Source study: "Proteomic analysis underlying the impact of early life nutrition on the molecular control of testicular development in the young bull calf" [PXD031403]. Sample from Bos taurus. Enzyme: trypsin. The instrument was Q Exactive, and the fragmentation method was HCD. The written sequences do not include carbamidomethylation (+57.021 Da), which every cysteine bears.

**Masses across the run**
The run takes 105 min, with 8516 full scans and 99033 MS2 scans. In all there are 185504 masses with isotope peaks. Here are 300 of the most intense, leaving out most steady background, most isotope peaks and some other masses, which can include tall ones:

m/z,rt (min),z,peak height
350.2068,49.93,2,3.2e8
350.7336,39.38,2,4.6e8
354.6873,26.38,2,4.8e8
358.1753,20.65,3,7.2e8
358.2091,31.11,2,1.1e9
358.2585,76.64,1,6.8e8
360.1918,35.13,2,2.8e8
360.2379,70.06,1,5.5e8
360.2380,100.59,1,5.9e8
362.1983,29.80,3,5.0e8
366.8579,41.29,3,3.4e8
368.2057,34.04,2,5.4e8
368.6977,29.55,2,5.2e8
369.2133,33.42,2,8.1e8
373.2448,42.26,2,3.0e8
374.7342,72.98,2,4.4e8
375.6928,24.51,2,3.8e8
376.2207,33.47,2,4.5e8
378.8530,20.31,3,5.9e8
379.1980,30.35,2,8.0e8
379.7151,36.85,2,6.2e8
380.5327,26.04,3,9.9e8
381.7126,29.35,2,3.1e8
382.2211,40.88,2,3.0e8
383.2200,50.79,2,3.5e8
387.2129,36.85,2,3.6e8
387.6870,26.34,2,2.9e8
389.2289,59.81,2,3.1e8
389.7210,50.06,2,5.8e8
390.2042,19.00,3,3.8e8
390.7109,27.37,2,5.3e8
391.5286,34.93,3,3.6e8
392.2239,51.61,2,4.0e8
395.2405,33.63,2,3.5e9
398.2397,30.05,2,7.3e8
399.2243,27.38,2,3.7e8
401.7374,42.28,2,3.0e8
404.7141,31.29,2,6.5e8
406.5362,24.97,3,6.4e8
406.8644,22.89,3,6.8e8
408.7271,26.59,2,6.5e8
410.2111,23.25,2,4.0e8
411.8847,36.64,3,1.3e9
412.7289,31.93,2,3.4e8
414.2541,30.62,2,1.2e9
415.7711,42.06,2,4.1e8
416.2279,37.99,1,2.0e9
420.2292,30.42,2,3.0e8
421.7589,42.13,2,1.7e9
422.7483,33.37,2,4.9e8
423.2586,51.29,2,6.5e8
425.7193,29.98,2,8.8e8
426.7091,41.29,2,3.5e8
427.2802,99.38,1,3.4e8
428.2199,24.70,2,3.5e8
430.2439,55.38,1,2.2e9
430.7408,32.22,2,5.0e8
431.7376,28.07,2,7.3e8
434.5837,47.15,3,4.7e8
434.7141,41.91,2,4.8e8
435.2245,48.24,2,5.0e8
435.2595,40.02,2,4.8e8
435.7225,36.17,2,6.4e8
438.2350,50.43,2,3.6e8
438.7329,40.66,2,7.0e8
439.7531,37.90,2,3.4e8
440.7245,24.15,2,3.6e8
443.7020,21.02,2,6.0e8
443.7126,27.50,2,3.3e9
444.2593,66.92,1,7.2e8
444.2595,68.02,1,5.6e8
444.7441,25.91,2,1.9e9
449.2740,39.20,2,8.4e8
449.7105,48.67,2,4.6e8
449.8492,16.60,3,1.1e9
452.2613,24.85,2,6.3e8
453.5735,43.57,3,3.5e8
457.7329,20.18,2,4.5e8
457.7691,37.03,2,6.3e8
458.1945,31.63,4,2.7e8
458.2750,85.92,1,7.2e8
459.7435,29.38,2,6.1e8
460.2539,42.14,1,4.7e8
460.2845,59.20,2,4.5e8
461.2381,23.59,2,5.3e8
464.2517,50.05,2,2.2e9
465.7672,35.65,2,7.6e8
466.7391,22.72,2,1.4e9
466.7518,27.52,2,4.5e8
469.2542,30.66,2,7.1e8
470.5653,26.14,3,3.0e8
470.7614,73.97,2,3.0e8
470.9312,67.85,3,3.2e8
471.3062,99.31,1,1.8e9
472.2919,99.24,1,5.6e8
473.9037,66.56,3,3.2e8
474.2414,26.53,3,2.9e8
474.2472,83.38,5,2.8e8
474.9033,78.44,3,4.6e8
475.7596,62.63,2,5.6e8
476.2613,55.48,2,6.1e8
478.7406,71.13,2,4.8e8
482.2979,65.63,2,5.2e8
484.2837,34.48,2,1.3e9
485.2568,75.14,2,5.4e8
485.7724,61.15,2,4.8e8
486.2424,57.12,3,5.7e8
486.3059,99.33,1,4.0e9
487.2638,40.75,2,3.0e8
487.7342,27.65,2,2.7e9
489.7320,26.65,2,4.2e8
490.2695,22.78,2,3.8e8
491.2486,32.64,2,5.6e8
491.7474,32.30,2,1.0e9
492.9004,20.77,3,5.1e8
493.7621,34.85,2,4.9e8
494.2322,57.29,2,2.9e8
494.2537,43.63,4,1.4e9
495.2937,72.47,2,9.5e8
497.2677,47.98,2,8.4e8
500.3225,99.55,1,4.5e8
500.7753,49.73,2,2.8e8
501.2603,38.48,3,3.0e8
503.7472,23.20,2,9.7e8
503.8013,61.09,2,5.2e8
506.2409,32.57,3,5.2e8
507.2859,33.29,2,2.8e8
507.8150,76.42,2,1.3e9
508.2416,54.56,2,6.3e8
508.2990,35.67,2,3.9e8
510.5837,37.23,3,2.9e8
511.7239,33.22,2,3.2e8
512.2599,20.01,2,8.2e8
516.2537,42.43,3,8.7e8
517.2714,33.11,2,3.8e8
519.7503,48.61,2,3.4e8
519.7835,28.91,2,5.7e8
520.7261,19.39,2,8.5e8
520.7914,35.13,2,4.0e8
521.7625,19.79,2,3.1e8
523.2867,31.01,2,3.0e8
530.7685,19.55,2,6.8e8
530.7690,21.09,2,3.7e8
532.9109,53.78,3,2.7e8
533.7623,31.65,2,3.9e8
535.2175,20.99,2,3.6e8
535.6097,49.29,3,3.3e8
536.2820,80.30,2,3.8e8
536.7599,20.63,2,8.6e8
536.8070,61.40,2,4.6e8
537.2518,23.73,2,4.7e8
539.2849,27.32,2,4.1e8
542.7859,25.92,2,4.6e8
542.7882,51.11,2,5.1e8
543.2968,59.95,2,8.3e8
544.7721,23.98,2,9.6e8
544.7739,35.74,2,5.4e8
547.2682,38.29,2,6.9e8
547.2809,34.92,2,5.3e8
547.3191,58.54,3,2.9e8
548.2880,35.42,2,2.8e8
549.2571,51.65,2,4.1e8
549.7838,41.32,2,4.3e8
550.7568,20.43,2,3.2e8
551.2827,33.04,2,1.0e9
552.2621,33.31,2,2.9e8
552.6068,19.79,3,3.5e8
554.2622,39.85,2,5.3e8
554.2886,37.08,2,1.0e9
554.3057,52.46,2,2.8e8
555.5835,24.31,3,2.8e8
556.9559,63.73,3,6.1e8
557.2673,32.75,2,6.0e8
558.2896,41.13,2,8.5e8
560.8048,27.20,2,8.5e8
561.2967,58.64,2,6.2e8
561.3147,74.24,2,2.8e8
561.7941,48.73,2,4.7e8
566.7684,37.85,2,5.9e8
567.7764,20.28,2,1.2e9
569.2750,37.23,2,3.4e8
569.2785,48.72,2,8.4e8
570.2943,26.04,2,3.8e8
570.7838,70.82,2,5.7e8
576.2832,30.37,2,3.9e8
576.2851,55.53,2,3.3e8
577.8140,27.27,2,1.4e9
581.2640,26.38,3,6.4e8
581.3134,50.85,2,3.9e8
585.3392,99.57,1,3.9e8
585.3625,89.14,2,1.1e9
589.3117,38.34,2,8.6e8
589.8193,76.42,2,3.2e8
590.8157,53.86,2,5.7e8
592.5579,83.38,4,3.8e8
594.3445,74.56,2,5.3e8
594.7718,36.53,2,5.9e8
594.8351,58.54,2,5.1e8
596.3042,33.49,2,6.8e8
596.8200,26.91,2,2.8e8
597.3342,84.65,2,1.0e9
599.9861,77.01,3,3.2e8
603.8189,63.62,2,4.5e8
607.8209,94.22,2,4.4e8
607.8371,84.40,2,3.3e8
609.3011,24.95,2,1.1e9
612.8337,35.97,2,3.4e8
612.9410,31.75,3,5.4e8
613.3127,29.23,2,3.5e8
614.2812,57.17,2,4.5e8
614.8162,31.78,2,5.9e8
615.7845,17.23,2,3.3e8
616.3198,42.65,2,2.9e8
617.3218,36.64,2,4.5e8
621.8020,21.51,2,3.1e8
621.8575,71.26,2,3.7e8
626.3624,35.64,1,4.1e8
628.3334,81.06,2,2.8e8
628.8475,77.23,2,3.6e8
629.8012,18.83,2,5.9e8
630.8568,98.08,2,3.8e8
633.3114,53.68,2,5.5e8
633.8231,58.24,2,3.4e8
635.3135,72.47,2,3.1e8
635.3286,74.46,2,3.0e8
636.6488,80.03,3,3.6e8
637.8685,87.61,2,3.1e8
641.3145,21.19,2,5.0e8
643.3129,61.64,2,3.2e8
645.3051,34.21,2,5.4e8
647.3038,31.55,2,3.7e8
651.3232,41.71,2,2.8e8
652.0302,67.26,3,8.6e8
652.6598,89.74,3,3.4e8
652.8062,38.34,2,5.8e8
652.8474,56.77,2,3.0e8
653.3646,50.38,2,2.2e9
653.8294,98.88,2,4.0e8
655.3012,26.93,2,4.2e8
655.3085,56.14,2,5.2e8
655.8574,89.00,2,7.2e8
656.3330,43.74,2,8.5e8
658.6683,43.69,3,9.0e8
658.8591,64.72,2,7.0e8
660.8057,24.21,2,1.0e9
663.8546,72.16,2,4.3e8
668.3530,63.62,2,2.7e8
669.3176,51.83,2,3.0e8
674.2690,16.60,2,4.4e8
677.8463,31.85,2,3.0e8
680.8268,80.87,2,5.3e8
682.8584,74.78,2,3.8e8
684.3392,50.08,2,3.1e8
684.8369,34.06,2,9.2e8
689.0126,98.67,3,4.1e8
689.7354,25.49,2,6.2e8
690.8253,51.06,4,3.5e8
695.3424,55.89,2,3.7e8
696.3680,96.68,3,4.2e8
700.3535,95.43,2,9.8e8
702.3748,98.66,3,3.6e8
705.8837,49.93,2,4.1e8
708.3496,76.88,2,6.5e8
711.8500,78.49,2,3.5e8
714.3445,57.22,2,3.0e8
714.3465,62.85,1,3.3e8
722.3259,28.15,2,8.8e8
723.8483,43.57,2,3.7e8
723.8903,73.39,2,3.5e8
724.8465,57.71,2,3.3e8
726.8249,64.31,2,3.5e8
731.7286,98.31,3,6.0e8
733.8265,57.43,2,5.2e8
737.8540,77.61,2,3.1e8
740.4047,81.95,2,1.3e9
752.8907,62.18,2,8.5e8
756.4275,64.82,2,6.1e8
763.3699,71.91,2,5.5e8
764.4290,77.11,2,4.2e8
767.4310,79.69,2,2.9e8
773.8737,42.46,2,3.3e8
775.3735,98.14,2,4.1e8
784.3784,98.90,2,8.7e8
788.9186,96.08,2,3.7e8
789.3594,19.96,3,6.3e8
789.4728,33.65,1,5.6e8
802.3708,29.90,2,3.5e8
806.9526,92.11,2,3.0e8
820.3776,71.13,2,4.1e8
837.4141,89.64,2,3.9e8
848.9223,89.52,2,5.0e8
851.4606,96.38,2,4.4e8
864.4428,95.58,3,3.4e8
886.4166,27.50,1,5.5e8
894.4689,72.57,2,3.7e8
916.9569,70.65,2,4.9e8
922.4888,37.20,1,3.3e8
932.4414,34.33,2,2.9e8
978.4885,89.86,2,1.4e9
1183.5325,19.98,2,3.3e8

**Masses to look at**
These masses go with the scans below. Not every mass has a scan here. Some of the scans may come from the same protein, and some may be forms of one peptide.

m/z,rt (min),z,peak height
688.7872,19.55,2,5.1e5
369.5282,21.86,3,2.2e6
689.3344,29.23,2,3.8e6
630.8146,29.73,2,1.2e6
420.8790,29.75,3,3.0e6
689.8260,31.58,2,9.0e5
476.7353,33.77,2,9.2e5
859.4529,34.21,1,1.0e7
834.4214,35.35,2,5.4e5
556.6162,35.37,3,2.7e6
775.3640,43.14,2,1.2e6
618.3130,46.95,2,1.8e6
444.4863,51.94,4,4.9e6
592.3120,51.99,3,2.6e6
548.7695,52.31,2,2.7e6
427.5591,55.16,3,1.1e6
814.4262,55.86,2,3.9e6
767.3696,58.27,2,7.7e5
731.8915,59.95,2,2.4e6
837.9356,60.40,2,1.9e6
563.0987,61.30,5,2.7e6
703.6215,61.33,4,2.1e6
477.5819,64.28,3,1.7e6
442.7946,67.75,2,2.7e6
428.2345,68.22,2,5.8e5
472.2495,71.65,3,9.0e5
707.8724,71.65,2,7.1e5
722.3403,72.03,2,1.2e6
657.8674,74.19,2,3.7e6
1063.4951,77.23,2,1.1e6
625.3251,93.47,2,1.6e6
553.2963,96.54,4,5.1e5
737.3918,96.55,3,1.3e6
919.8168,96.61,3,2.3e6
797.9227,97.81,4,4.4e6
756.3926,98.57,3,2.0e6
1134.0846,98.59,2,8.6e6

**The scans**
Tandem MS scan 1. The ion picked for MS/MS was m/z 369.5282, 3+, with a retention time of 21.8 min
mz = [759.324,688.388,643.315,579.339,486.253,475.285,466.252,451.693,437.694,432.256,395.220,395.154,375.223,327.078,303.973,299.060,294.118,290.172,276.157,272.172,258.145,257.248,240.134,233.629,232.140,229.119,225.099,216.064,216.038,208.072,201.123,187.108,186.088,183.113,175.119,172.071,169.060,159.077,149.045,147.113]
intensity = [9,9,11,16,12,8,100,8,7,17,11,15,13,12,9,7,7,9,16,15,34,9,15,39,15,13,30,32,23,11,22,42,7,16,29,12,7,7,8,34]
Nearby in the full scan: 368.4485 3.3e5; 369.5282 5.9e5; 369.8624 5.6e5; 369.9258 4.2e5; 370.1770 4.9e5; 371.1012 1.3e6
Candidate peptides:
  NGQEVLPHGR (near certain, 99%)
Protein: MHC class II antigen (HLA-DMB, Q58DW7)
Fragment annotation:
* 172.071 = b2
* 175.119 = y1
* 232.140 = y2
* 233.629 = y4²⁺
* 290.172 = y5²⁺
* 395.220 = y7-H2O²⁺
* 466.252 = y4
* 579.339 = y5

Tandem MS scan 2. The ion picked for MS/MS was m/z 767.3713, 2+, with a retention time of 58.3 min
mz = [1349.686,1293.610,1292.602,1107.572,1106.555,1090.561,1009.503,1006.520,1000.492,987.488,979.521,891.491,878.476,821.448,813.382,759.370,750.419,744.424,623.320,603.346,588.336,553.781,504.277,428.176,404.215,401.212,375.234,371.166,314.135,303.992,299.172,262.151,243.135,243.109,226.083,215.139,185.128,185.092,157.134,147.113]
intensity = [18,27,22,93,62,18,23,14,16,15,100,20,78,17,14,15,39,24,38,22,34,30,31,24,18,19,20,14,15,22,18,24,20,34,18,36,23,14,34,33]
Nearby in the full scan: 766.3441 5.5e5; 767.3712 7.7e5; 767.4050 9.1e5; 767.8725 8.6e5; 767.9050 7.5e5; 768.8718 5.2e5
Candidate peptides:
  SPENPPVSGYDIMK (very likely, 90%)
Protein: Myosin phosphatase Rho-interacting protein (M-RIP, A7Z032)
Fragment annotation:
* 147.113 = y1
* 185.092 = b2
* 314.135 = b3
* 428.176 = b4
* 553.781 = y10²⁺
* 813.382 = y7
* 1009.503 = y9
* 1106.555 = y10
Likely also present: AINQQTGAFVEISR [z=2] - b2 185.128, y2 262.151, b3 299.172, y3 375.234, y4 504.277, y5 603.346, y6 750.419, y7 821.448, y8 878.476, y9 979.521, y10 1107.572, y12 1349.686

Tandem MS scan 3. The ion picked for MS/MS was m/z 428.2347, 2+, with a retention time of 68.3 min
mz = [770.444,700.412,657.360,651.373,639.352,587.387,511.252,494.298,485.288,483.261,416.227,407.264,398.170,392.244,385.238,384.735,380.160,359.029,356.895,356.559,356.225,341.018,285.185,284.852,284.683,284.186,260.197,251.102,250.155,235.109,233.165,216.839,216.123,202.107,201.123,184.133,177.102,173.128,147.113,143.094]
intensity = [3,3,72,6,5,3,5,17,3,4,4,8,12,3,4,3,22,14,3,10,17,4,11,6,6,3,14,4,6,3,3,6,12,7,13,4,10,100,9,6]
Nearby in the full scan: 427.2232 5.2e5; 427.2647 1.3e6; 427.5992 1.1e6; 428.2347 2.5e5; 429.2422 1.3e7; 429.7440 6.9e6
Candidate peptides:
  GFDYLLK (very likely, 90%)
Protein: Eukaryotic elongation factor 2 kinase (EEF2K, E1BEM1)
Fragment annotation:
* 147.113 = y1
* 177.102 = a2
* 260.197 = y2
* 651.373 = y5

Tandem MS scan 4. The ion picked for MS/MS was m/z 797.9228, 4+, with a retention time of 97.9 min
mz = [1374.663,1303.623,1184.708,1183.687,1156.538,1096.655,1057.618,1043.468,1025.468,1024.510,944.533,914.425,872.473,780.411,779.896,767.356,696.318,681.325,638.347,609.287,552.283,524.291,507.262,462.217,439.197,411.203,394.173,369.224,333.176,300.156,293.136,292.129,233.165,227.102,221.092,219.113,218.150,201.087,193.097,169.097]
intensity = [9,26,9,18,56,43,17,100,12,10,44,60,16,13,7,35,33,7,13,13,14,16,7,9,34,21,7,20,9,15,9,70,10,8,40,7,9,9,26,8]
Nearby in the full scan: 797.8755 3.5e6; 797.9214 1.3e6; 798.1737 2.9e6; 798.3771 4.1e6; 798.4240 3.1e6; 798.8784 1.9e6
Candidate peptides:
  APEYIPNAHQFGLAEGSHLVLPFNQLAVR (toss-up, 60%)
Protein: Basement membrane-specific heparan sulfate proteoglycan core protein (LAMA1, F1MEG3), if the peptide is right
Fragment annotation:
* 169.097 = b2
* 872.473 = y24³⁺
* 944.533 = y8
* 1057.618 = y9
Likely also present: GYAFIEFASFEDAK [z=2] - y2 218.150, b2 221.092, b3 292.129, y3 333.176, b4 439.197, y4 462.217, b5 552.283, y5 609.287, b6 681.325, y6 696.318, y7 767.356, y8 914.425, y9 1043.468, y11 1303.623, y12 1374.663

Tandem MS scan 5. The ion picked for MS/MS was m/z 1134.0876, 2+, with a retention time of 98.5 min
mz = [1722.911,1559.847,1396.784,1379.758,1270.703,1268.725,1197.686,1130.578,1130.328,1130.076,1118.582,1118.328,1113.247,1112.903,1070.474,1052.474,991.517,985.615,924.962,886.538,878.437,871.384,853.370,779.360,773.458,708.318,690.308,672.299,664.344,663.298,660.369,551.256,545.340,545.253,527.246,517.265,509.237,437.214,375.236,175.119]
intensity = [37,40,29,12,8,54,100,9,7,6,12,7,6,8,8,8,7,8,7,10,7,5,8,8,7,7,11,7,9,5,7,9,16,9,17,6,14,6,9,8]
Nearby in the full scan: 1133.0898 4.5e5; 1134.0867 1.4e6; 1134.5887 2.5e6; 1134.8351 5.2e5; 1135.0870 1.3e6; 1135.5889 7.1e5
Candidate peptides:
  GTTEGVYYQAPDVLLDAVTVR (near certain, 99%)
Protein: Basement membrane-specific heparan sulfate proteoglycan core protein (LAMA1, F1MEG3)
Fragment annotation:
* 175.119 = y1
* 375.236 = y3
* 517.265 = a6
* 527.246 = b6-H2O
* 545.253 = b6
* 545.340 = y5
* 660.369 = y6
* 690.308 = b7-H2O
* 708.318 = b7
* 773.458 = y7
* 853.370 = b8-H2O
* 871.384 = b8
* 886.538 = y8
* 985.615 = y9
* 1052.474 = b10-H2O
* 1070.474 = b10
* 1197.686 = y11
* 1268.725 = y12
* 1379.758 = y13-NH3
* 1396.784 = y13
* 1559.847 = y14
* 1722.911 = y15

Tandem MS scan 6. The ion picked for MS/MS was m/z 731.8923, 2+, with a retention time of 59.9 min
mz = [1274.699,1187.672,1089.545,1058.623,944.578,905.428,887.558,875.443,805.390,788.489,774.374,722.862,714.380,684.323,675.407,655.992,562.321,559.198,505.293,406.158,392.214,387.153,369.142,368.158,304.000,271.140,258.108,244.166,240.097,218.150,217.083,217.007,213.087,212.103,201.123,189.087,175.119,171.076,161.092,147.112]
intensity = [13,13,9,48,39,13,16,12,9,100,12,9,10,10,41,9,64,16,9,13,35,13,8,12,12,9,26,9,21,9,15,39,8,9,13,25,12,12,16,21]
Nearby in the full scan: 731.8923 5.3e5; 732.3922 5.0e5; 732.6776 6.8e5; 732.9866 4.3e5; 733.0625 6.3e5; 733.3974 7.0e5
Candidate peptides:
  TSSENGVLLGISSAK (near certain, 99%)
Protein: Basement membrane-specific heparan sulfate proteoglycan core protein (LAMA1, F1MEG3)
Fragment annotation:
* 147.112 = y1
* 161.092 = a2
* 171.076 = b2-H2O
* 189.087 = b2
* 201.123 = y2-NH3
* 217.083 = internal-SE
* 218.150 = y2
* 258.108 = b3-H2O
* 271.140 = internal-NGV
* 387.153 = b4-H2O
* 392.214 = y4
* 505.293 = y5
* 559.198 = b6-NH3
* 562.321 = y6
* 675.407 = y7
* 788.489 = y8
* 887.558 = y9
* 944.578 = y10
* 1058.623 = y11
* 1187.672 = y12
* 1274.699 = y13

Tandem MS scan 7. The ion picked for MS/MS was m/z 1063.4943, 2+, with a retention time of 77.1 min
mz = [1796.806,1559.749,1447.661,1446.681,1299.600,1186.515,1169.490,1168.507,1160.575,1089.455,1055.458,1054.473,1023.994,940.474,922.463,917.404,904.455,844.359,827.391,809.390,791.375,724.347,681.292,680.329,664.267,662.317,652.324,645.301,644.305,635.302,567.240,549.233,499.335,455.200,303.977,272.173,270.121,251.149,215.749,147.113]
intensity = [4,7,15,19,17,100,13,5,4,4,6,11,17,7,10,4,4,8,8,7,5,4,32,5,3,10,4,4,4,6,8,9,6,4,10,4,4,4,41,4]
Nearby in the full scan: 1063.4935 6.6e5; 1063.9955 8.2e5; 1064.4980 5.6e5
Candidate peptides:
  ATSSGYIFLPGSTYPEGQHN (very likely, 90%)
Protein: MHC class II antigen (HLA-DMB, Q58DW7)
Fragment annotation:
* 270.121 = y2
* 455.200 = y4
* 549.233 = b6-H2O
* 567.240 = b6
* 662.317 = b7-H2O
* 664.267 = y6-NH3
* 680.329 = b7
* 681.292 = y6
* 809.390 = b8-H2O
* 827.391 = b8
* 844.359 = y7
* 922.463 = b9-H2O
* 940.474 = b9
* 1054.473 = p-H2O²⁺
* 1089.455 = y10
* 1168.507 = y11-H2O
* 1169.490 = y11-NH3
* 1186.515 = y11
* 1299.600 = y12
* 1446.681 = y13
* 1559.749 = y14

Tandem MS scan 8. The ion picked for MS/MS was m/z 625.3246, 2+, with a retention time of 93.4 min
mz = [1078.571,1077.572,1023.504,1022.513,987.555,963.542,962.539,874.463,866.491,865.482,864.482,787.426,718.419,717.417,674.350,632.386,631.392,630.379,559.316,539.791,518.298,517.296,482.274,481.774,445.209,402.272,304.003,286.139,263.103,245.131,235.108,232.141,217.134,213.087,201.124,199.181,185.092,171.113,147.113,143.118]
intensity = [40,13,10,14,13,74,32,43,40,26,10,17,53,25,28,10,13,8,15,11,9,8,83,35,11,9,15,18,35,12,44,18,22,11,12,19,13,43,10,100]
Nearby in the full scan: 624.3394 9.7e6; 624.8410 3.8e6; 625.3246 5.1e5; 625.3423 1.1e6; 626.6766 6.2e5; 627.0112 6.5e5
Candidate peptides:
  DFLSIDLVDGR (near certain, 99%)
Protein: Basement membrane-specific heparan sulfate proteoglycan core protein (LAMA1, F1MEG3)
Fragment annotation:
* 232.141 = y2
* 235.108 = a2
* 263.103 = b2
* 445.209 = b4-H2O
* 559.316 = y5
* 674.350 = y6
* 787.426 = y7
* 874.463 = y8
* 987.555 = y9
Likely also present: GIDPFSLDALAK [z=2] - y1 147.113, b2 171.113, b3 286.139, y4 402.272, y5 517.296, y6 630.379, y7 717.417, y8 864.482

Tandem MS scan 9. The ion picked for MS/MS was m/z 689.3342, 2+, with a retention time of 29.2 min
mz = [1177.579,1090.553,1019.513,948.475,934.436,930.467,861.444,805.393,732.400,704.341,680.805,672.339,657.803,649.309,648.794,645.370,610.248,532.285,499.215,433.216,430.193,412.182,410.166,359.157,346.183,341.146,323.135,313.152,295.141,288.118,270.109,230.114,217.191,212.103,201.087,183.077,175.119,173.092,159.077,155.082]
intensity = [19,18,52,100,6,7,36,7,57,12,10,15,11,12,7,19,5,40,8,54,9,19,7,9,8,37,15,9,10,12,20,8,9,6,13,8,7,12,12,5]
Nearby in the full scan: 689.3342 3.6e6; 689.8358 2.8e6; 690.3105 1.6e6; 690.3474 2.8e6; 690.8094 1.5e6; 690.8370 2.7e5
Candidate peptides:
  EASAASESLVSNGR (near certain, 99%)
Protein: Basement membrane-specific heparan sulfate proteoglycan core protein (LAMA1, F1MEG3)
Fragment annotation:
* 159.077 = internal-AS
* 173.092 = a2
* 175.119 = y1
* 183.077 = b2-H2O
* 201.087 = b2
* 212.103 = internal-ASA-H2O
* 230.114 = internal-ASA
* 270.109 = b3-H2O
* 288.118 = b3
* 341.146 = b4-H2O
* 346.183 = y3
* 359.157 = b4
* 412.182 = b5-H2O
* 430.193 = b5
* 433.216 = y4
* 499.215 = b6-H2O
* 532.285 = y5
* 645.370 = y6
* 732.400 = y7
* 861.444 = y8
* 930.467 = y9-H2O
* 948.475 = y9
* 1019.513 = y10
* 1090.553 = y11
* 1177.579 = y12

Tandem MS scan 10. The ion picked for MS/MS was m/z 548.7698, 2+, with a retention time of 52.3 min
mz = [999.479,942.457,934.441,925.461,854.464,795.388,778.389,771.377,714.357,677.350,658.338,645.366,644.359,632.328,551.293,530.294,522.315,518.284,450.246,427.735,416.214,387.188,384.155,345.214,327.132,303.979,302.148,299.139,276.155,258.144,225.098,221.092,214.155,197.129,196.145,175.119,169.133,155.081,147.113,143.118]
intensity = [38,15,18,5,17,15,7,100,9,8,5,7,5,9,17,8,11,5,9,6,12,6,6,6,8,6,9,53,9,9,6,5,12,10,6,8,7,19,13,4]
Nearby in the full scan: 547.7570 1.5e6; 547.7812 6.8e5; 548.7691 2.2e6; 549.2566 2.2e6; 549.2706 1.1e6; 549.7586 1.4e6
Candidate peptides:
  PGFYNLEEK (near certain, 99%)
Protein: Basement membrane-specific heparan sulfate proteoglycan core protein (LAMA1, F1MEG3)
Fragment annotation:
* 147.113 = y1
* 155.081 = b2
* 258.144 = y2-H2O
* 276.155 = y2
* 302.148 = b3
* 387.188 = y3-H2O
* 518.284 = y4
* 632.328 = y5
* 795.388 = y6
* 942.457 = y7
* 999.479 = y8

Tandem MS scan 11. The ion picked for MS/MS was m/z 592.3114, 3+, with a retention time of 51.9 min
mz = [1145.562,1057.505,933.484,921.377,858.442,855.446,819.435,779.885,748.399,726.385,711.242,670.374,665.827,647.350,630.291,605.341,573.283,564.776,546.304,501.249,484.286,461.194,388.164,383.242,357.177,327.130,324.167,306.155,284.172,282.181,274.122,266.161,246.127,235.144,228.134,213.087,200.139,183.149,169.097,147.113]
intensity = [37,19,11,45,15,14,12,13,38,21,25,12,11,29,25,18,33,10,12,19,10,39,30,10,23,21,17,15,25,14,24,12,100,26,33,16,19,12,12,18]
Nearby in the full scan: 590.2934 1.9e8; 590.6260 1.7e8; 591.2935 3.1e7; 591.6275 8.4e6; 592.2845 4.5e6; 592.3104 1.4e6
Candidate peptides:
  VSHPALLSDGQWHTVK (very likely, 90%)
Protein: Basement membrane-specific heparan sulfate proteoglycan core protein (LAMA1, F1MEG3)
Fragment annotation:
* 147.113 = y1
* 169.097 = b2-H2O
* 306.155 = b3-H2O
* 324.167 = b3
* 484.286 = y4
* 605.341 = b6
* 726.385 = y13²⁺
* 855.446 = y7
* 1057.505 = y9

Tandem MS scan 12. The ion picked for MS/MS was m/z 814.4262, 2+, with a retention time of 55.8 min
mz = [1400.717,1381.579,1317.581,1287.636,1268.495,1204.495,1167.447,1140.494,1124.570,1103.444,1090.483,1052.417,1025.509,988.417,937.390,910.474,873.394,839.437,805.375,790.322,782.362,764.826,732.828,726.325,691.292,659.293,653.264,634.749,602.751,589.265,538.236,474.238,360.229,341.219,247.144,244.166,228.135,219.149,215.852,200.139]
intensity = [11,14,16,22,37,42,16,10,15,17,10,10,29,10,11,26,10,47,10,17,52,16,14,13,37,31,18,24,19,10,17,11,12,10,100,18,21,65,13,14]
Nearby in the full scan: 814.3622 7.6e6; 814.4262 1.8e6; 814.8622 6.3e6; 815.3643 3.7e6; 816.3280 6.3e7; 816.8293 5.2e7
Candidate peptides:
  QVIYVDAPAPENGVR (very likely, 90%)
Protein: Basement membrane-specific heparan sulfate proteoglycan core protein (LAMA1, F1MEG3)
Fragment annotation:
* 200.139 = a2
* 228.135 = b2
* 341.219 = b3
* 839.437 = y8
* 910.474 = y9
* 1025.509 = y10
* 1124.570 = y11
* 1287.636 = y12
* 1400.717 = y13
Likely also present: VFITDDFHDM(+15.99)M(+15.99)PK [z=2] - y2 244.166, b2 247.144, b3 360.229, y4 538.236, y5 653.264, y6 790.322, y7 937.390, y8 1052.417, b9 1090.483, y9 1167.447, y10 1268.495, y11 1381.579

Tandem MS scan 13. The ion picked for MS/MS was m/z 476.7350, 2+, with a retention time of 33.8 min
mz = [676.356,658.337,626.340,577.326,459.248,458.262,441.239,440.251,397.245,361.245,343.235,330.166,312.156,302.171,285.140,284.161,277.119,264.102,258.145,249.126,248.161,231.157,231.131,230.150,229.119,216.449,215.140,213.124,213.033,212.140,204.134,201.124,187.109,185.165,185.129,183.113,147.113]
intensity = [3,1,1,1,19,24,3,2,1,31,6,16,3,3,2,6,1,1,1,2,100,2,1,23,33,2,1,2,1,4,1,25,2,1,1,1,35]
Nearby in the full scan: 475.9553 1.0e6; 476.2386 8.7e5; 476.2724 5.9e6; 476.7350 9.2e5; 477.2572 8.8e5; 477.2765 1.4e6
Candidate peptides:
  FEALDTEK (likely, 80%)
Protein: Myosin phosphatase Rho-interacting protein (M-RIP, A7Z032), if the peptide is right
Fragment annotation:
* 147.113 = y1
* 249.126 = a2
* 258.145 = y2-H2O
* 277.119 = b2
* 330.166 = y6-NH3²⁺
* 658.337 = y6-H2O
* 676.356 = y6

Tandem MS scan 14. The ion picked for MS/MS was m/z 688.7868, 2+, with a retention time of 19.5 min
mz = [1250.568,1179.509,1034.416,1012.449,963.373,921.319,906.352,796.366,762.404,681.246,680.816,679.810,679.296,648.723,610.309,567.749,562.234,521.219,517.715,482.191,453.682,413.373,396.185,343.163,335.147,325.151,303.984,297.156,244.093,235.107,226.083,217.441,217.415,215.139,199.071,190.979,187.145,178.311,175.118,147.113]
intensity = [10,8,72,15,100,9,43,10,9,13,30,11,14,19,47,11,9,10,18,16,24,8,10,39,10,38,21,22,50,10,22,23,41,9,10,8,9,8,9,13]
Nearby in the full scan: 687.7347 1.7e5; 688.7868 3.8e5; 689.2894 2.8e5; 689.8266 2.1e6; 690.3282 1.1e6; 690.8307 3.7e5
Candidate peptides:
  ENVAGPQCGECR (near certain, 99%)
Protein: Basement membrane-specific heparan sulfate proteoglycan core protein (LAMA1, F1MEG3)
Fragment annotation:
* 175.118 = y1
* 226.083 = b2-H2O
* 244.093 = b2
* 325.151 = b3-H2O
* 335.147 = y2
* 343.163 = b3
* 396.185 = b4-H2O
* 453.682 = y7²⁺
* 482.191 = y8²⁺
* 517.715 = y9²⁺
* 521.219 = y4
* 679.296 = b7-NH3
* 681.246 = y5
* 906.352 = y7
* 963.373 = y8
* 1034.416 = y9

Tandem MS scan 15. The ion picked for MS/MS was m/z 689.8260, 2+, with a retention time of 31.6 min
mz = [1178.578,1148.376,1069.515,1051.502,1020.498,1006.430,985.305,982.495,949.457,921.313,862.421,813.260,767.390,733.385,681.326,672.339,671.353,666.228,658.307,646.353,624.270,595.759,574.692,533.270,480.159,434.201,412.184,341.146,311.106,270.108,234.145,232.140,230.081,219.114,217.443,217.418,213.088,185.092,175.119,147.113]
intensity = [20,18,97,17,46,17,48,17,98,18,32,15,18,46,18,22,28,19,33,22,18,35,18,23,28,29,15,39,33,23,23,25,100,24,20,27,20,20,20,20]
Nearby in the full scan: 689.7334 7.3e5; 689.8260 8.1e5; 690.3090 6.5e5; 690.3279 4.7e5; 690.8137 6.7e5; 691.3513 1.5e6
Against scan 9, the neutral mass is about 0.98 Da heavier. Recurring here: that scan's y1. Moved by the same mass: that scan's y4 to 434.201, y5 to 533.270, y6 to 646.353, y7 to 733.385, y8 to 862.421.
Candidate peptides:
  EASAASESLVSN(+0.98)GR (very likely, 95%)
Protein: Basement membrane-specific heparan sulfate proteoglycan core protein (LAMA1, F1MEG3)
Fragment annotation:
* 175.119 = y1
* 232.140 = y2
* 270.108 = b3-H2O
* 341.146 = b4-H2O
* 412.184 = b5-H2O
* 434.201 = y4
* 533.270 = y5
* 646.353 = y6
* 733.385 = y7
* 862.421 = y8
* 949.457 = y9
* 1020.498 = y10
* 1178.578 = y12

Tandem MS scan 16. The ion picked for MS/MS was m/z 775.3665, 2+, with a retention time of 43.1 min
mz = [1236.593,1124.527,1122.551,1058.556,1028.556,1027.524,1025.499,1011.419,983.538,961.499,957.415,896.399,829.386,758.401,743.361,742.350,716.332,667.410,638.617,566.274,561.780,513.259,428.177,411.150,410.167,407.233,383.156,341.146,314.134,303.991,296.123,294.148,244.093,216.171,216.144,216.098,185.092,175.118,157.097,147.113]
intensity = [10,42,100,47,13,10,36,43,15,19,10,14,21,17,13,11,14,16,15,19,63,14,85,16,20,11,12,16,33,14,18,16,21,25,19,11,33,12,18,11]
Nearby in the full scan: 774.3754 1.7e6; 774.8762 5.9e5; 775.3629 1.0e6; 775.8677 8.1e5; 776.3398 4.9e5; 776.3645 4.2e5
Relative to scan 2, the neutral mass is about 15.99 Da heavier. Recurring here: scan 2's b2, b3, b4 and y1. Moved by the same mass, divided by the ion's charge: scan 2's y9 to 1025.499, y10 to 1122.551, y10²⁺ to 561.780.
Candidate peptides:
  SPENPPVSGYDIM(+15.99)K (near certain, 99%)
Protein: Myosin phosphatase Rho-interacting protein (M-RIP, A7Z032)
Fragment annotation:
* 147.113 = y1
* 157.097 = a2
* 185.092 = b2
* 216.098 = internal-EN-CO
* 244.093 = internal-EN
* 294.148 = y2
* 296.123 = b3-H2O
* 314.134 = b3
* 341.146 = internal-PEN
* 407.233 = y3
* 410.167 = b4-H2O
* 411.150 = b4-NH3
* 428.177 = b4
* 561.780 = y10²⁺
* 742.350 = y6
* 743.361 = p-CH4SO²⁺
* 961.499 = y9-CH4SO
* 1025.499 = y9
* 1058.556 = y10-CH4SO
* 1122.551 = y10
* 1236.593 = y11

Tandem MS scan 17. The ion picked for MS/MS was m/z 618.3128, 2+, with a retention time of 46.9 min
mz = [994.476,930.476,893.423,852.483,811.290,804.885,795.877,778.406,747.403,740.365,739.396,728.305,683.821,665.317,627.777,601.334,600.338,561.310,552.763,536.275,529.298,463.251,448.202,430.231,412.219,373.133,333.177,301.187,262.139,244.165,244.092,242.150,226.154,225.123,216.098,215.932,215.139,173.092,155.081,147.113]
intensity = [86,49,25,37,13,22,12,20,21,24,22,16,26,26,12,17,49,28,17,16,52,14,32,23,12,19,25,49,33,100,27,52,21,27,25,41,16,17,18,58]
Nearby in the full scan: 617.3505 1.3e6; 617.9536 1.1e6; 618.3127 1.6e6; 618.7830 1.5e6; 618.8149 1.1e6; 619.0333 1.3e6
Candidate peptides:
  LQTDIEEM(+15.99)IK (near certain, 99%)
Protein: Basement membrane-specific heparan sulfate proteoglycan core protein (LAMA1, F1MEG3)
Fragment annotation:
* 147.113 = y1
* 225.123 = b2-NH3
* 242.150 = b2
* 536.275 = y4
* 552.763 = y9-H2O²⁺
* 665.317 = y5
* 778.406 = y6
* 893.423 = y7
* 930.476 = y8-CH4SO
* 994.476 = y8

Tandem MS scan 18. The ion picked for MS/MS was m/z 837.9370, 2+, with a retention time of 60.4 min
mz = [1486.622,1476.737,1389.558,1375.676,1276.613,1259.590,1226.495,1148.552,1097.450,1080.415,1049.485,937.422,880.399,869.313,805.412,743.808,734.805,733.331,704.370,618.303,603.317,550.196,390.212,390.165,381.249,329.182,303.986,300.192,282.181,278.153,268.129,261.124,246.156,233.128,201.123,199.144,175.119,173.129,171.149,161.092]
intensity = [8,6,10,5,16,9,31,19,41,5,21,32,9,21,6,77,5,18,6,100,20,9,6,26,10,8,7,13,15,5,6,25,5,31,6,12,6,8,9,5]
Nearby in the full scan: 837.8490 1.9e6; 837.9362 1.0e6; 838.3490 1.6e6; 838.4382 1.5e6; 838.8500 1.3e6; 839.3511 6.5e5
Candidate peptides:
  VVTVQVDETTPVEMK (near certain, 99%)
Protein: Basement membrane-specific heparan sulfate proteoglycan core protein (LAMA1, F1MEG3)
Fragment annotation:
* 171.149 = a2
* 199.144 = b2
* 261.124 = y2-NH3
* 278.153 = y2
* 282.181 = b3-H2O
* 300.192 = b3
* 329.182 = internal-TVQ
* 381.249 = b4-H2O
* 390.165 = y3-NH3
* 603.317 = y5
* 704.370 = y6
* 805.412 = y7
* 1049.485 = y9
* 1148.552 = y10
* 1259.590 = y11-NH3
* 1276.613 = y11
* 1375.676 = y12
* 1476.737 = y13
Likely also present: TSPYECGFDPMGSAR [z=2] - y1 175.119, y2 246.156, y4 390.212, y6 618.303, y7 733.331, y8 880.399, y9 937.422, y10 1097.450, y11 1226.495, y12 1389.558

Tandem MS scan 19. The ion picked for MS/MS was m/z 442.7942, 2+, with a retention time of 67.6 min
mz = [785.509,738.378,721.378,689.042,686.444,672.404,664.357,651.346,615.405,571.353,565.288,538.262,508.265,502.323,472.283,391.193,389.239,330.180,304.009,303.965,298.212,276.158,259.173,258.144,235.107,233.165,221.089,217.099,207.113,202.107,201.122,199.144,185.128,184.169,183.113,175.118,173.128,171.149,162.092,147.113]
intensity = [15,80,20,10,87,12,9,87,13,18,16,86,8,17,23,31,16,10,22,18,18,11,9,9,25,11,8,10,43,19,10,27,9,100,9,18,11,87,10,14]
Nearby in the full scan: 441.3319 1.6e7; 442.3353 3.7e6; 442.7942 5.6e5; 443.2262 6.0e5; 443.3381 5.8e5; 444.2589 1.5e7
Candidate peptides:
  VVALLLEK (near certain, 99%)
Protein: Basement membrane-specific heparan sulfate proteoglycan core protein (LAMA1, F1MEG3)
Fragment annotation:
* 147.113 = y1
* 171.149 = a2
* 199.144 = b2
* 258.144 = y2-H2O
* 276.158 = y2
* 298.212 = internal-ALL
* 389.239 = y3
* 502.323 = y4
* 615.405 = y5
* 686.444 = y6
* 785.509 = y7

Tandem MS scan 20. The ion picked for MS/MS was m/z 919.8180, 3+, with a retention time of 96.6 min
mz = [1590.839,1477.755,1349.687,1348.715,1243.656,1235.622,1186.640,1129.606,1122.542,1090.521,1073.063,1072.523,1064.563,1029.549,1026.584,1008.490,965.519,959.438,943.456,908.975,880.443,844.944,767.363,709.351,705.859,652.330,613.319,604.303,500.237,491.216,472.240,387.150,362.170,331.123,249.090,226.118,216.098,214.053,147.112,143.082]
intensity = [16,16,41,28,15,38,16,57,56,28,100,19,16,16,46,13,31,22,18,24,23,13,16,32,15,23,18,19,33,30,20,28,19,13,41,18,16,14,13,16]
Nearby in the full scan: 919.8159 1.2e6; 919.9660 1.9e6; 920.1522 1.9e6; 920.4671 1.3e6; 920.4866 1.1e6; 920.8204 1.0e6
Candidate peptides:
  AAEDLLSQIQENYQKPQEELAVLK (very likely, 90%)
Protein: Basement membrane-specific heparan sulfate proteoglycan core protein (LAMA1, F1MEG3)
Fragment annotation:
* 143.082 = b2
* 147.112 = y1
* 216.098 = internal-SQ
* 226.118 = internal-PQ
* 387.150 = b4
* 472.240 = a5
* 500.237 = b5
* 613.319 = b6
* 844.944 = y14²⁺
* 908.975 = y15²⁺
* 965.519 = y16²⁺
* 1026.584 = y9
* 1029.549 = y17²⁺
* 1073.063 = y18²⁺
* 1129.606 = y19²⁺
* 1243.656 = y21²⁺
Likely also present: TM(+15.99)LELLNQLDGFEATK [z=2] - b2 249.090, b4 491.216, b5 604.303, y6 652.330, y8 880.443, y10 1122.542, y11 1235.622, y12 1348.715, y13 1477.755, y14 1590.839

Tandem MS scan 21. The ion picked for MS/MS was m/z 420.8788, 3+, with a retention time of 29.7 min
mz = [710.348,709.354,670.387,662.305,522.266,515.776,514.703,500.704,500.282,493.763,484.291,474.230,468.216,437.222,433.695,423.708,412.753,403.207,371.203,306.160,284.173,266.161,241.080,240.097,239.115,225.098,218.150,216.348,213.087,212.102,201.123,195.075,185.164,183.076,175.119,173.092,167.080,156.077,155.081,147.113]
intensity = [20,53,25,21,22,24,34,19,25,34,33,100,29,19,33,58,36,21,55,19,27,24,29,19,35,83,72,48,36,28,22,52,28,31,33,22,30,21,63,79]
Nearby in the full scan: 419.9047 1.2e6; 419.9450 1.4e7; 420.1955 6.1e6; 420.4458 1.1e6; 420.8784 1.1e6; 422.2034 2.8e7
Candidate peptides:
  EALTHSFQEAK (near certain, 99%)
Protein: Coiled-coil domain-containing protein 69 (CCDC69, A6QNP9)
Fragment annotation:
* 147.113 = y1
* 173.092 = a2
* 183.076 = b2-H2O
* 201.123 = y2-NH3
* 218.150 = y2
* 423.708 = y7²⁺
* 474.230 = y8²⁺
* 522.266 = y9-NH3²⁺
* 709.354 = y6

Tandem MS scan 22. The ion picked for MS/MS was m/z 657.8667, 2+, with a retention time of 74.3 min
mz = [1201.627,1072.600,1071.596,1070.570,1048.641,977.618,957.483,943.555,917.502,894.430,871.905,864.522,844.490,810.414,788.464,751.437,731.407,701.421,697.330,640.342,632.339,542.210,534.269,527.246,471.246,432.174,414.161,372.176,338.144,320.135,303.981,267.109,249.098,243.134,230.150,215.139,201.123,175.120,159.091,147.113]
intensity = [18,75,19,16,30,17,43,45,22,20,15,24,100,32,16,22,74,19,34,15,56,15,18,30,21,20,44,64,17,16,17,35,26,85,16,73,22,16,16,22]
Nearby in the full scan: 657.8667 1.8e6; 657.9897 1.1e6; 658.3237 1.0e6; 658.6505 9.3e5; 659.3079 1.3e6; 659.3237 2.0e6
Candidate peptides:
  LEEVLVNELTR (near certain, 99%)
Protein: Rho GTPase-activating protein 36 (ARHGAP36, A7MB27)
Fragment annotation:
* 175.120 = y1
* 215.139 = a2
* 243.134 = b2
* 372.176 = b3
* 471.246 = b4
* 632.339 = y5
* 731.407 = y6
* 844.490 = y7
* 943.555 = y8
* 1072.600 = y9
Likely also present: TKPADEEMLFIYSHYK [z=3] - y1 147.113, b2 230.150, y4 534.269, y5 697.330, y6 810.414, y7 957.483, y8 1070.570

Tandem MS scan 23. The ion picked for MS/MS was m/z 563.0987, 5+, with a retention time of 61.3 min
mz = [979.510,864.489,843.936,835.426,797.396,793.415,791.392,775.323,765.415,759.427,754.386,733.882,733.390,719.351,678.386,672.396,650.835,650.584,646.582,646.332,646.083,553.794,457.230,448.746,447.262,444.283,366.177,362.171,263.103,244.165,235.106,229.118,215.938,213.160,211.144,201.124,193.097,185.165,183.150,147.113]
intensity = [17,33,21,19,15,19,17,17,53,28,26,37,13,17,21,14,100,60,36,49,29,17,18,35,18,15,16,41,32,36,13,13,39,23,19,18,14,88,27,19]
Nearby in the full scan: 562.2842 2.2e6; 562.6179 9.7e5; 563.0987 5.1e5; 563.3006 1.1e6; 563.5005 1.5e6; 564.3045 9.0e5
Candidate peptides:
  LVPLEHGEIHTSLINGRPSSDDLSPK (very likely, 90%)
Protein: Basement membrane-specific heparan sulfate proteoglycan core protein (LAMA1, F1MEG3)
Fragment annotation:
* 147.113 = y1
* 185.165 = a2
* 213.160 = b2
* 244.165 = y2
* 444.283 = y4
* 646.332 = y18³⁺
* 793.415 = y15²⁺
* 835.426 = y16-NH3²⁺
* 843.936 = y16²⁺
Likely also present: FDVSGYPTIK [z=2] - b2 263.103, b3 362.171, y6 678.386, y7 765.415, y8 864.489, y9 979.510

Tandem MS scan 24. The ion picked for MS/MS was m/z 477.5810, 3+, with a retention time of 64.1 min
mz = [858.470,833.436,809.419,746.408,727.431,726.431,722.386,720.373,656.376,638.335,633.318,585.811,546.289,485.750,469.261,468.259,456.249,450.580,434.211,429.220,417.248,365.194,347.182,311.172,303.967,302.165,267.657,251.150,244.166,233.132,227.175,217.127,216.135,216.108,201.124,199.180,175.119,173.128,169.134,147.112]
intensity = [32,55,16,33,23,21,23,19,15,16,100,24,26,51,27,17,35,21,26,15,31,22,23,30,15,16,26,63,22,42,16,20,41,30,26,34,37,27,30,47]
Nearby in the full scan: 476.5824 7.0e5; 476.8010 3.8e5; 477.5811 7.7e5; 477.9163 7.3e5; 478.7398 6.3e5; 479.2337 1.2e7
Candidate peptides:
  M(+15.99)ISIHSLSELER (near certain, 99%)
Protein: Rho GTPase-activating protein 36 (ARHGAP36, A7MB27)
Fragment annotation:
* 175.119 = y1
* 233.132 = a2
* 365.194 = y6-NH3²⁺
* 417.248 = y3
* 456.249 = p-CH4SO³⁺
* 485.750 = y8²⁺
* 546.289 = y4
* 585.811 = y10²⁺
* 633.318 = y5
* 746.408 = y6
* 833.436 = y7

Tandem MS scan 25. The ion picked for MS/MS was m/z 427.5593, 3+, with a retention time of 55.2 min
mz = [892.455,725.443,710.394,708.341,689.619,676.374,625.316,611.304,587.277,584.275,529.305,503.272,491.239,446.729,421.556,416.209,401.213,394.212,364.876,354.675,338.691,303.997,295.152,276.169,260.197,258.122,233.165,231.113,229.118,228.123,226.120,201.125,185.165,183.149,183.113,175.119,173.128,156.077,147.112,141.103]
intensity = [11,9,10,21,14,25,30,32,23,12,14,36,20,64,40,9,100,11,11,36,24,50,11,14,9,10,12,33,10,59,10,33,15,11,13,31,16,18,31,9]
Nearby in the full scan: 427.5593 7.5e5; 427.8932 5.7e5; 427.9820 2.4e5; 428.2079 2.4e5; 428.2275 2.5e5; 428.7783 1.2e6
Candidate peptides:
  QFLSEFKPER (near certain, 99%)
Protein: Rho GTPase-activating protein 36 (ARHGAP36, A7MB27)
Fragment annotation:
* 173.128 = internal-LS-CO
* 175.119 = y1
* 183.113 = internal-LS-H2O
* 201.125 = internal-LS
* 258.122 = b2-H2O
* 276.169 = internal-FK
* 338.691 = y5²⁺
* 394.212 = y6-H2O²⁺
* 401.213 = y3
* 421.556 = p-H2O³⁺
* 446.729 = y7²⁺
* 503.272 = y8²⁺
* 529.305 = y4
* 587.277 = b5-H2O
* 676.374 = y5
* 892.455 = y7

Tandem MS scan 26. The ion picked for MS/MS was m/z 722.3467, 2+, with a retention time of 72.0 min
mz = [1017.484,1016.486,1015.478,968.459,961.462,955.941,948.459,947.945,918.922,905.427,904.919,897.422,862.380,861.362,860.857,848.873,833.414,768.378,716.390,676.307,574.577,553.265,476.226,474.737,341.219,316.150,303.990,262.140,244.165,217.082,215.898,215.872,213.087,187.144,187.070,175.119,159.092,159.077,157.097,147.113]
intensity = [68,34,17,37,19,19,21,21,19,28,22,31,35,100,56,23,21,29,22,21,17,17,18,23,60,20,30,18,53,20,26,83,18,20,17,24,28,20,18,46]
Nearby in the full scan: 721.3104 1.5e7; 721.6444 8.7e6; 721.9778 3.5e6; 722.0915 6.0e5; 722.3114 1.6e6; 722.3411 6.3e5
Candidate peptides:
  (-17.03)-QQVHAEPFYWR (near certain, 99%)
Protein: Basement membrane-specific heparan sulfate proteoglycan core protein (LAMA1, F1MEG3)
Fragment annotation:
* 159.092 = Imm-W
* 175.119 = y1
* 476.226 = b4
* 553.265 = y8²⁺
* 676.307 = b6
* 768.378 = y5
* 897.422 = y6
* 968.459 = y7

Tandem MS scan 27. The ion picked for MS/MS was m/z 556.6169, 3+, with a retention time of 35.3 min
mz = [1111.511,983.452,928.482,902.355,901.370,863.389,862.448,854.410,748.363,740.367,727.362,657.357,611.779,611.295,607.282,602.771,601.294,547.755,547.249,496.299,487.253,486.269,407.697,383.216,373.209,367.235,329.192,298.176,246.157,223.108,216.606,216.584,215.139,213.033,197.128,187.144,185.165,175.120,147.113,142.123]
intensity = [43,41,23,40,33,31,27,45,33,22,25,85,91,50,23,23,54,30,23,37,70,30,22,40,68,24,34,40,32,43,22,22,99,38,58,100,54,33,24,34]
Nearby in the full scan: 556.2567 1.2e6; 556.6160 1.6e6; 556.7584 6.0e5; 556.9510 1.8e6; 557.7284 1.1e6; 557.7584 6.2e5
Candidate peptides:
  ITTLQQENEDLHAR (near certain, 99%)
Protein: Coiled-coil domain-containing protein 69 (CCDC69, A6QNP9)
Fragment annotation:
* 175.120 = y1
* 187.144 = a2
* 197.128 = b2-H2O
* 215.139 = b2
* 246.157 = y2
* 298.176 = b3-H2O
* 383.216 = y3
* 496.299 = y4
* 547.249 = y9-H2O²⁺
* 547.755 = y9-NH3²⁺
* 611.779 = y10-NH3²⁺
* 727.362 = y12²⁺
* 740.367 = y6
* 854.410 = y7
* 928.482 = b8
* 983.452 = y8
* 1111.511 = y9

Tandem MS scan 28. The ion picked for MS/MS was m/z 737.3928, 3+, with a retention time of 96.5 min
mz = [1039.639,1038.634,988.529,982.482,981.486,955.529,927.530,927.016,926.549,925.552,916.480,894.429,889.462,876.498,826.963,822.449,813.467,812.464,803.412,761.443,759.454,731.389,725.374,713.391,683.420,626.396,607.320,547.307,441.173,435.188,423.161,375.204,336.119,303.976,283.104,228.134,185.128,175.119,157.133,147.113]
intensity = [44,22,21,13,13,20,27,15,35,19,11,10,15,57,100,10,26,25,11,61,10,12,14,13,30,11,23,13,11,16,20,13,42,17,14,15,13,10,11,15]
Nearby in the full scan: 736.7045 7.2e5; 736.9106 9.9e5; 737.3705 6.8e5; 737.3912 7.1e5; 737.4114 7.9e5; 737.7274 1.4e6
Candidate peptides:
  EGNGTVMGAEIRHVLVTLGEK (very likely, 90%)
Protein: Myosin light polypeptide 6 (MYL6, P60661)
Fragment annotation:
* 147.113 = y1
* 283.104 = b3-H2O
* 441.173 = b5-H2O
* 547.307 = y5
* 731.389 = p-H2O³⁺
* 759.454 = y7
* 761.443 = y14²⁺
* 826.963 = y15²⁺
* 876.498 = y16²⁺
* 927.016 = y17²⁺
* 955.529 = y18²⁺
Likely also present: DYGVLLEGPGLALR [z=2] - y1 175.119, b3 336.119, b4 435.188, y6 626.396, y7 683.420, y8 812.464, y10 1038.634

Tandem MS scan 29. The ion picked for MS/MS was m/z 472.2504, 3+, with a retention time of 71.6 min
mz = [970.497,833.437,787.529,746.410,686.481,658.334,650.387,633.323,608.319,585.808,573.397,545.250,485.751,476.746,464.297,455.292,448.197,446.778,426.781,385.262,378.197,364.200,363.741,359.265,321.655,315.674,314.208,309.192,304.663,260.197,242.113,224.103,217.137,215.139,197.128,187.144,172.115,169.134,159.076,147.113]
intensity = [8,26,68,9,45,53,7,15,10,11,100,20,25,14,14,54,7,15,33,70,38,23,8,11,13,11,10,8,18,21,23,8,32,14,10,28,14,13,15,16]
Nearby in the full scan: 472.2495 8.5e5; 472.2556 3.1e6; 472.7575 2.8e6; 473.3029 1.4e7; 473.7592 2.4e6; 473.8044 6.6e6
Against scan 24, the neutral mass is about 15.99 Da lighter. Recurring here: that scan's y5, y6, y7, y8²⁺ and y10²⁺.
Candidate peptides:
  MISIHSLSELER (very likely, 90%)
Protein: Rho GTPase-activating protein 36 (ARHGAP36, A7MB27)
Fragment annotation:
* 217.137 = a2
* 476.746 = y8-H2O²⁺
* 485.751 = y8²⁺
* 585.808 = y10²⁺
* 633.323 = y5
* 746.410 = y6
* 833.437 = y7
* 970.497 = y8

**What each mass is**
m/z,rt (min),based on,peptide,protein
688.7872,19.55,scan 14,ENVAGPQCGECR,LAMA1
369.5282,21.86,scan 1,NGQEVLPHGR,HLA-DMB
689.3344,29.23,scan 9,EASAASESLVSNGR,LAMA1
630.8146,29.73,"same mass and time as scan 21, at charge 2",EALTHSFQEAK,CCDC69
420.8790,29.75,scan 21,EALTHSFQEAK,CCDC69
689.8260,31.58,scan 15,EASAASESLVSN(+0.98)GR,LAMA1
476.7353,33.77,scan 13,FEALDTEK (uncertain),"M-RIP, if the peptide is right"
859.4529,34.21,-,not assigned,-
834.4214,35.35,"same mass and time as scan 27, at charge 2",ITTLQQENEDLHAR,CCDC69
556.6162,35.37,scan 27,ITTLQQENEDLHAR,CCDC69
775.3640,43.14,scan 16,SPENPPVSGYDIM(+15.99)K,M-RIP
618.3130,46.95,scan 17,LQTDIEEM(+15.99)IK,LAMA1
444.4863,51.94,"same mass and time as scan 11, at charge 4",VSHPALLSDGQWHTVK,LAMA1
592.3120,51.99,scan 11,VSHPALLSDGQWHTVK,LAMA1
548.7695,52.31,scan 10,PGFYNLEEK,LAMA1
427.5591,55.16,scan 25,QFLSEFKPER,ARHGAP36
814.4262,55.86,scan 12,QVIYVDAPAPENGVR,LAMA1
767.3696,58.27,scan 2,SPENPPVSGYDIMK,M-RIP
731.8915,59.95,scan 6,TSSENGVLLGISSAK,LAMA1
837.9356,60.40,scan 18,VVTVQVDETTPVEMK,LAMA1
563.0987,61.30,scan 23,LVPLEHGEIHTSLINGRPSSDDLSPK,LAMA1
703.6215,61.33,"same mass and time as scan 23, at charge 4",LVPLEHGEIHTSLINGRPSSDDLSPK,LAMA1
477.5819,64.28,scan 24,M(+15.99)ISIHSLSELER,ARHGAP36
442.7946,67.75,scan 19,VVALLLEK,LAMA1
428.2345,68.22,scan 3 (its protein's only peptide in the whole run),GFDYLLK,EEF2K (rests on one peptide)
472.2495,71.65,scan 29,MISIHSLSELER,ARHGAP36
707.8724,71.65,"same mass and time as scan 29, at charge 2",MISIHSLSELER,ARHGAP36
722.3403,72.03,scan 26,(-17.03)-QQVHAEPFYWR,LAMA1
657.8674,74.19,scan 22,LEEVLVNELTR,ARHGAP36
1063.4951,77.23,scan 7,ATSSGYIFLPGSTYPEGQHN,HLA-DMB
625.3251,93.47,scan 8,DFLSIDLVDGR,LAMA1
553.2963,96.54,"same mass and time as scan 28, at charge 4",EGNGTVMGAEIRHVLVTLGEK,MYL6
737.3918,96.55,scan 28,EGNGTVMGAEIRHVLVTLGEK,MYL6
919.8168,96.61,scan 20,AAEDLLSQIQENYQKPQEELAVLK,LAMA1
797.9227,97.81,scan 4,APEYIPNAHQFGLAEGSHLVLPFNQLAVR (uncertain),"LAMA1, if the peptide is right"
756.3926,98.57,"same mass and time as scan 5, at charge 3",GTTEGVYYQAPDVLLDAVTVR,LAMA1
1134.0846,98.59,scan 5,GTTEGVYYQAPDVLLDAVTVR,LAMA1

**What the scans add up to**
- Scans 1 and 7: 2 peptides of MHC class II antigen (HLA-DMB, Q58DW7). These scans cover residues 152-161 and 243-262 of its 262 residues.
- Scans 5, 6, 8, 9, 10, 11, 12, 14, 15, 17, 18, 19, 20, 23 and 26: 14 peptides of Basement membrane-specific heparan sulfate proteoglycan core protein (LAMA1, F1MEG3). These scans cover residues 193-218, 491-499, 1125-1136, 1192-1223, 1271-1285, 1357-1364, 1667-1676, 1728-1751, 1933-1946, 2356-2366, 2597-2611, 2800-2815 and 2936-2950 of its 3089 residues. Scan 4 may belong here too.
- Scans 21 and 27: 2 peptides of Coiled-coil domain-containing protein 69 (CCDC69, A6QNP9). These scans cover residues 115-125 and 214-227 of its 294 residues.
- Scans 22, 24, 25 and 29: 3 peptides of Rho GTPase-activating protein 36 (ARHGAP36, A7MB27). These scans cover residues 31-42, 57-66 and 99-109 of its 530 residues.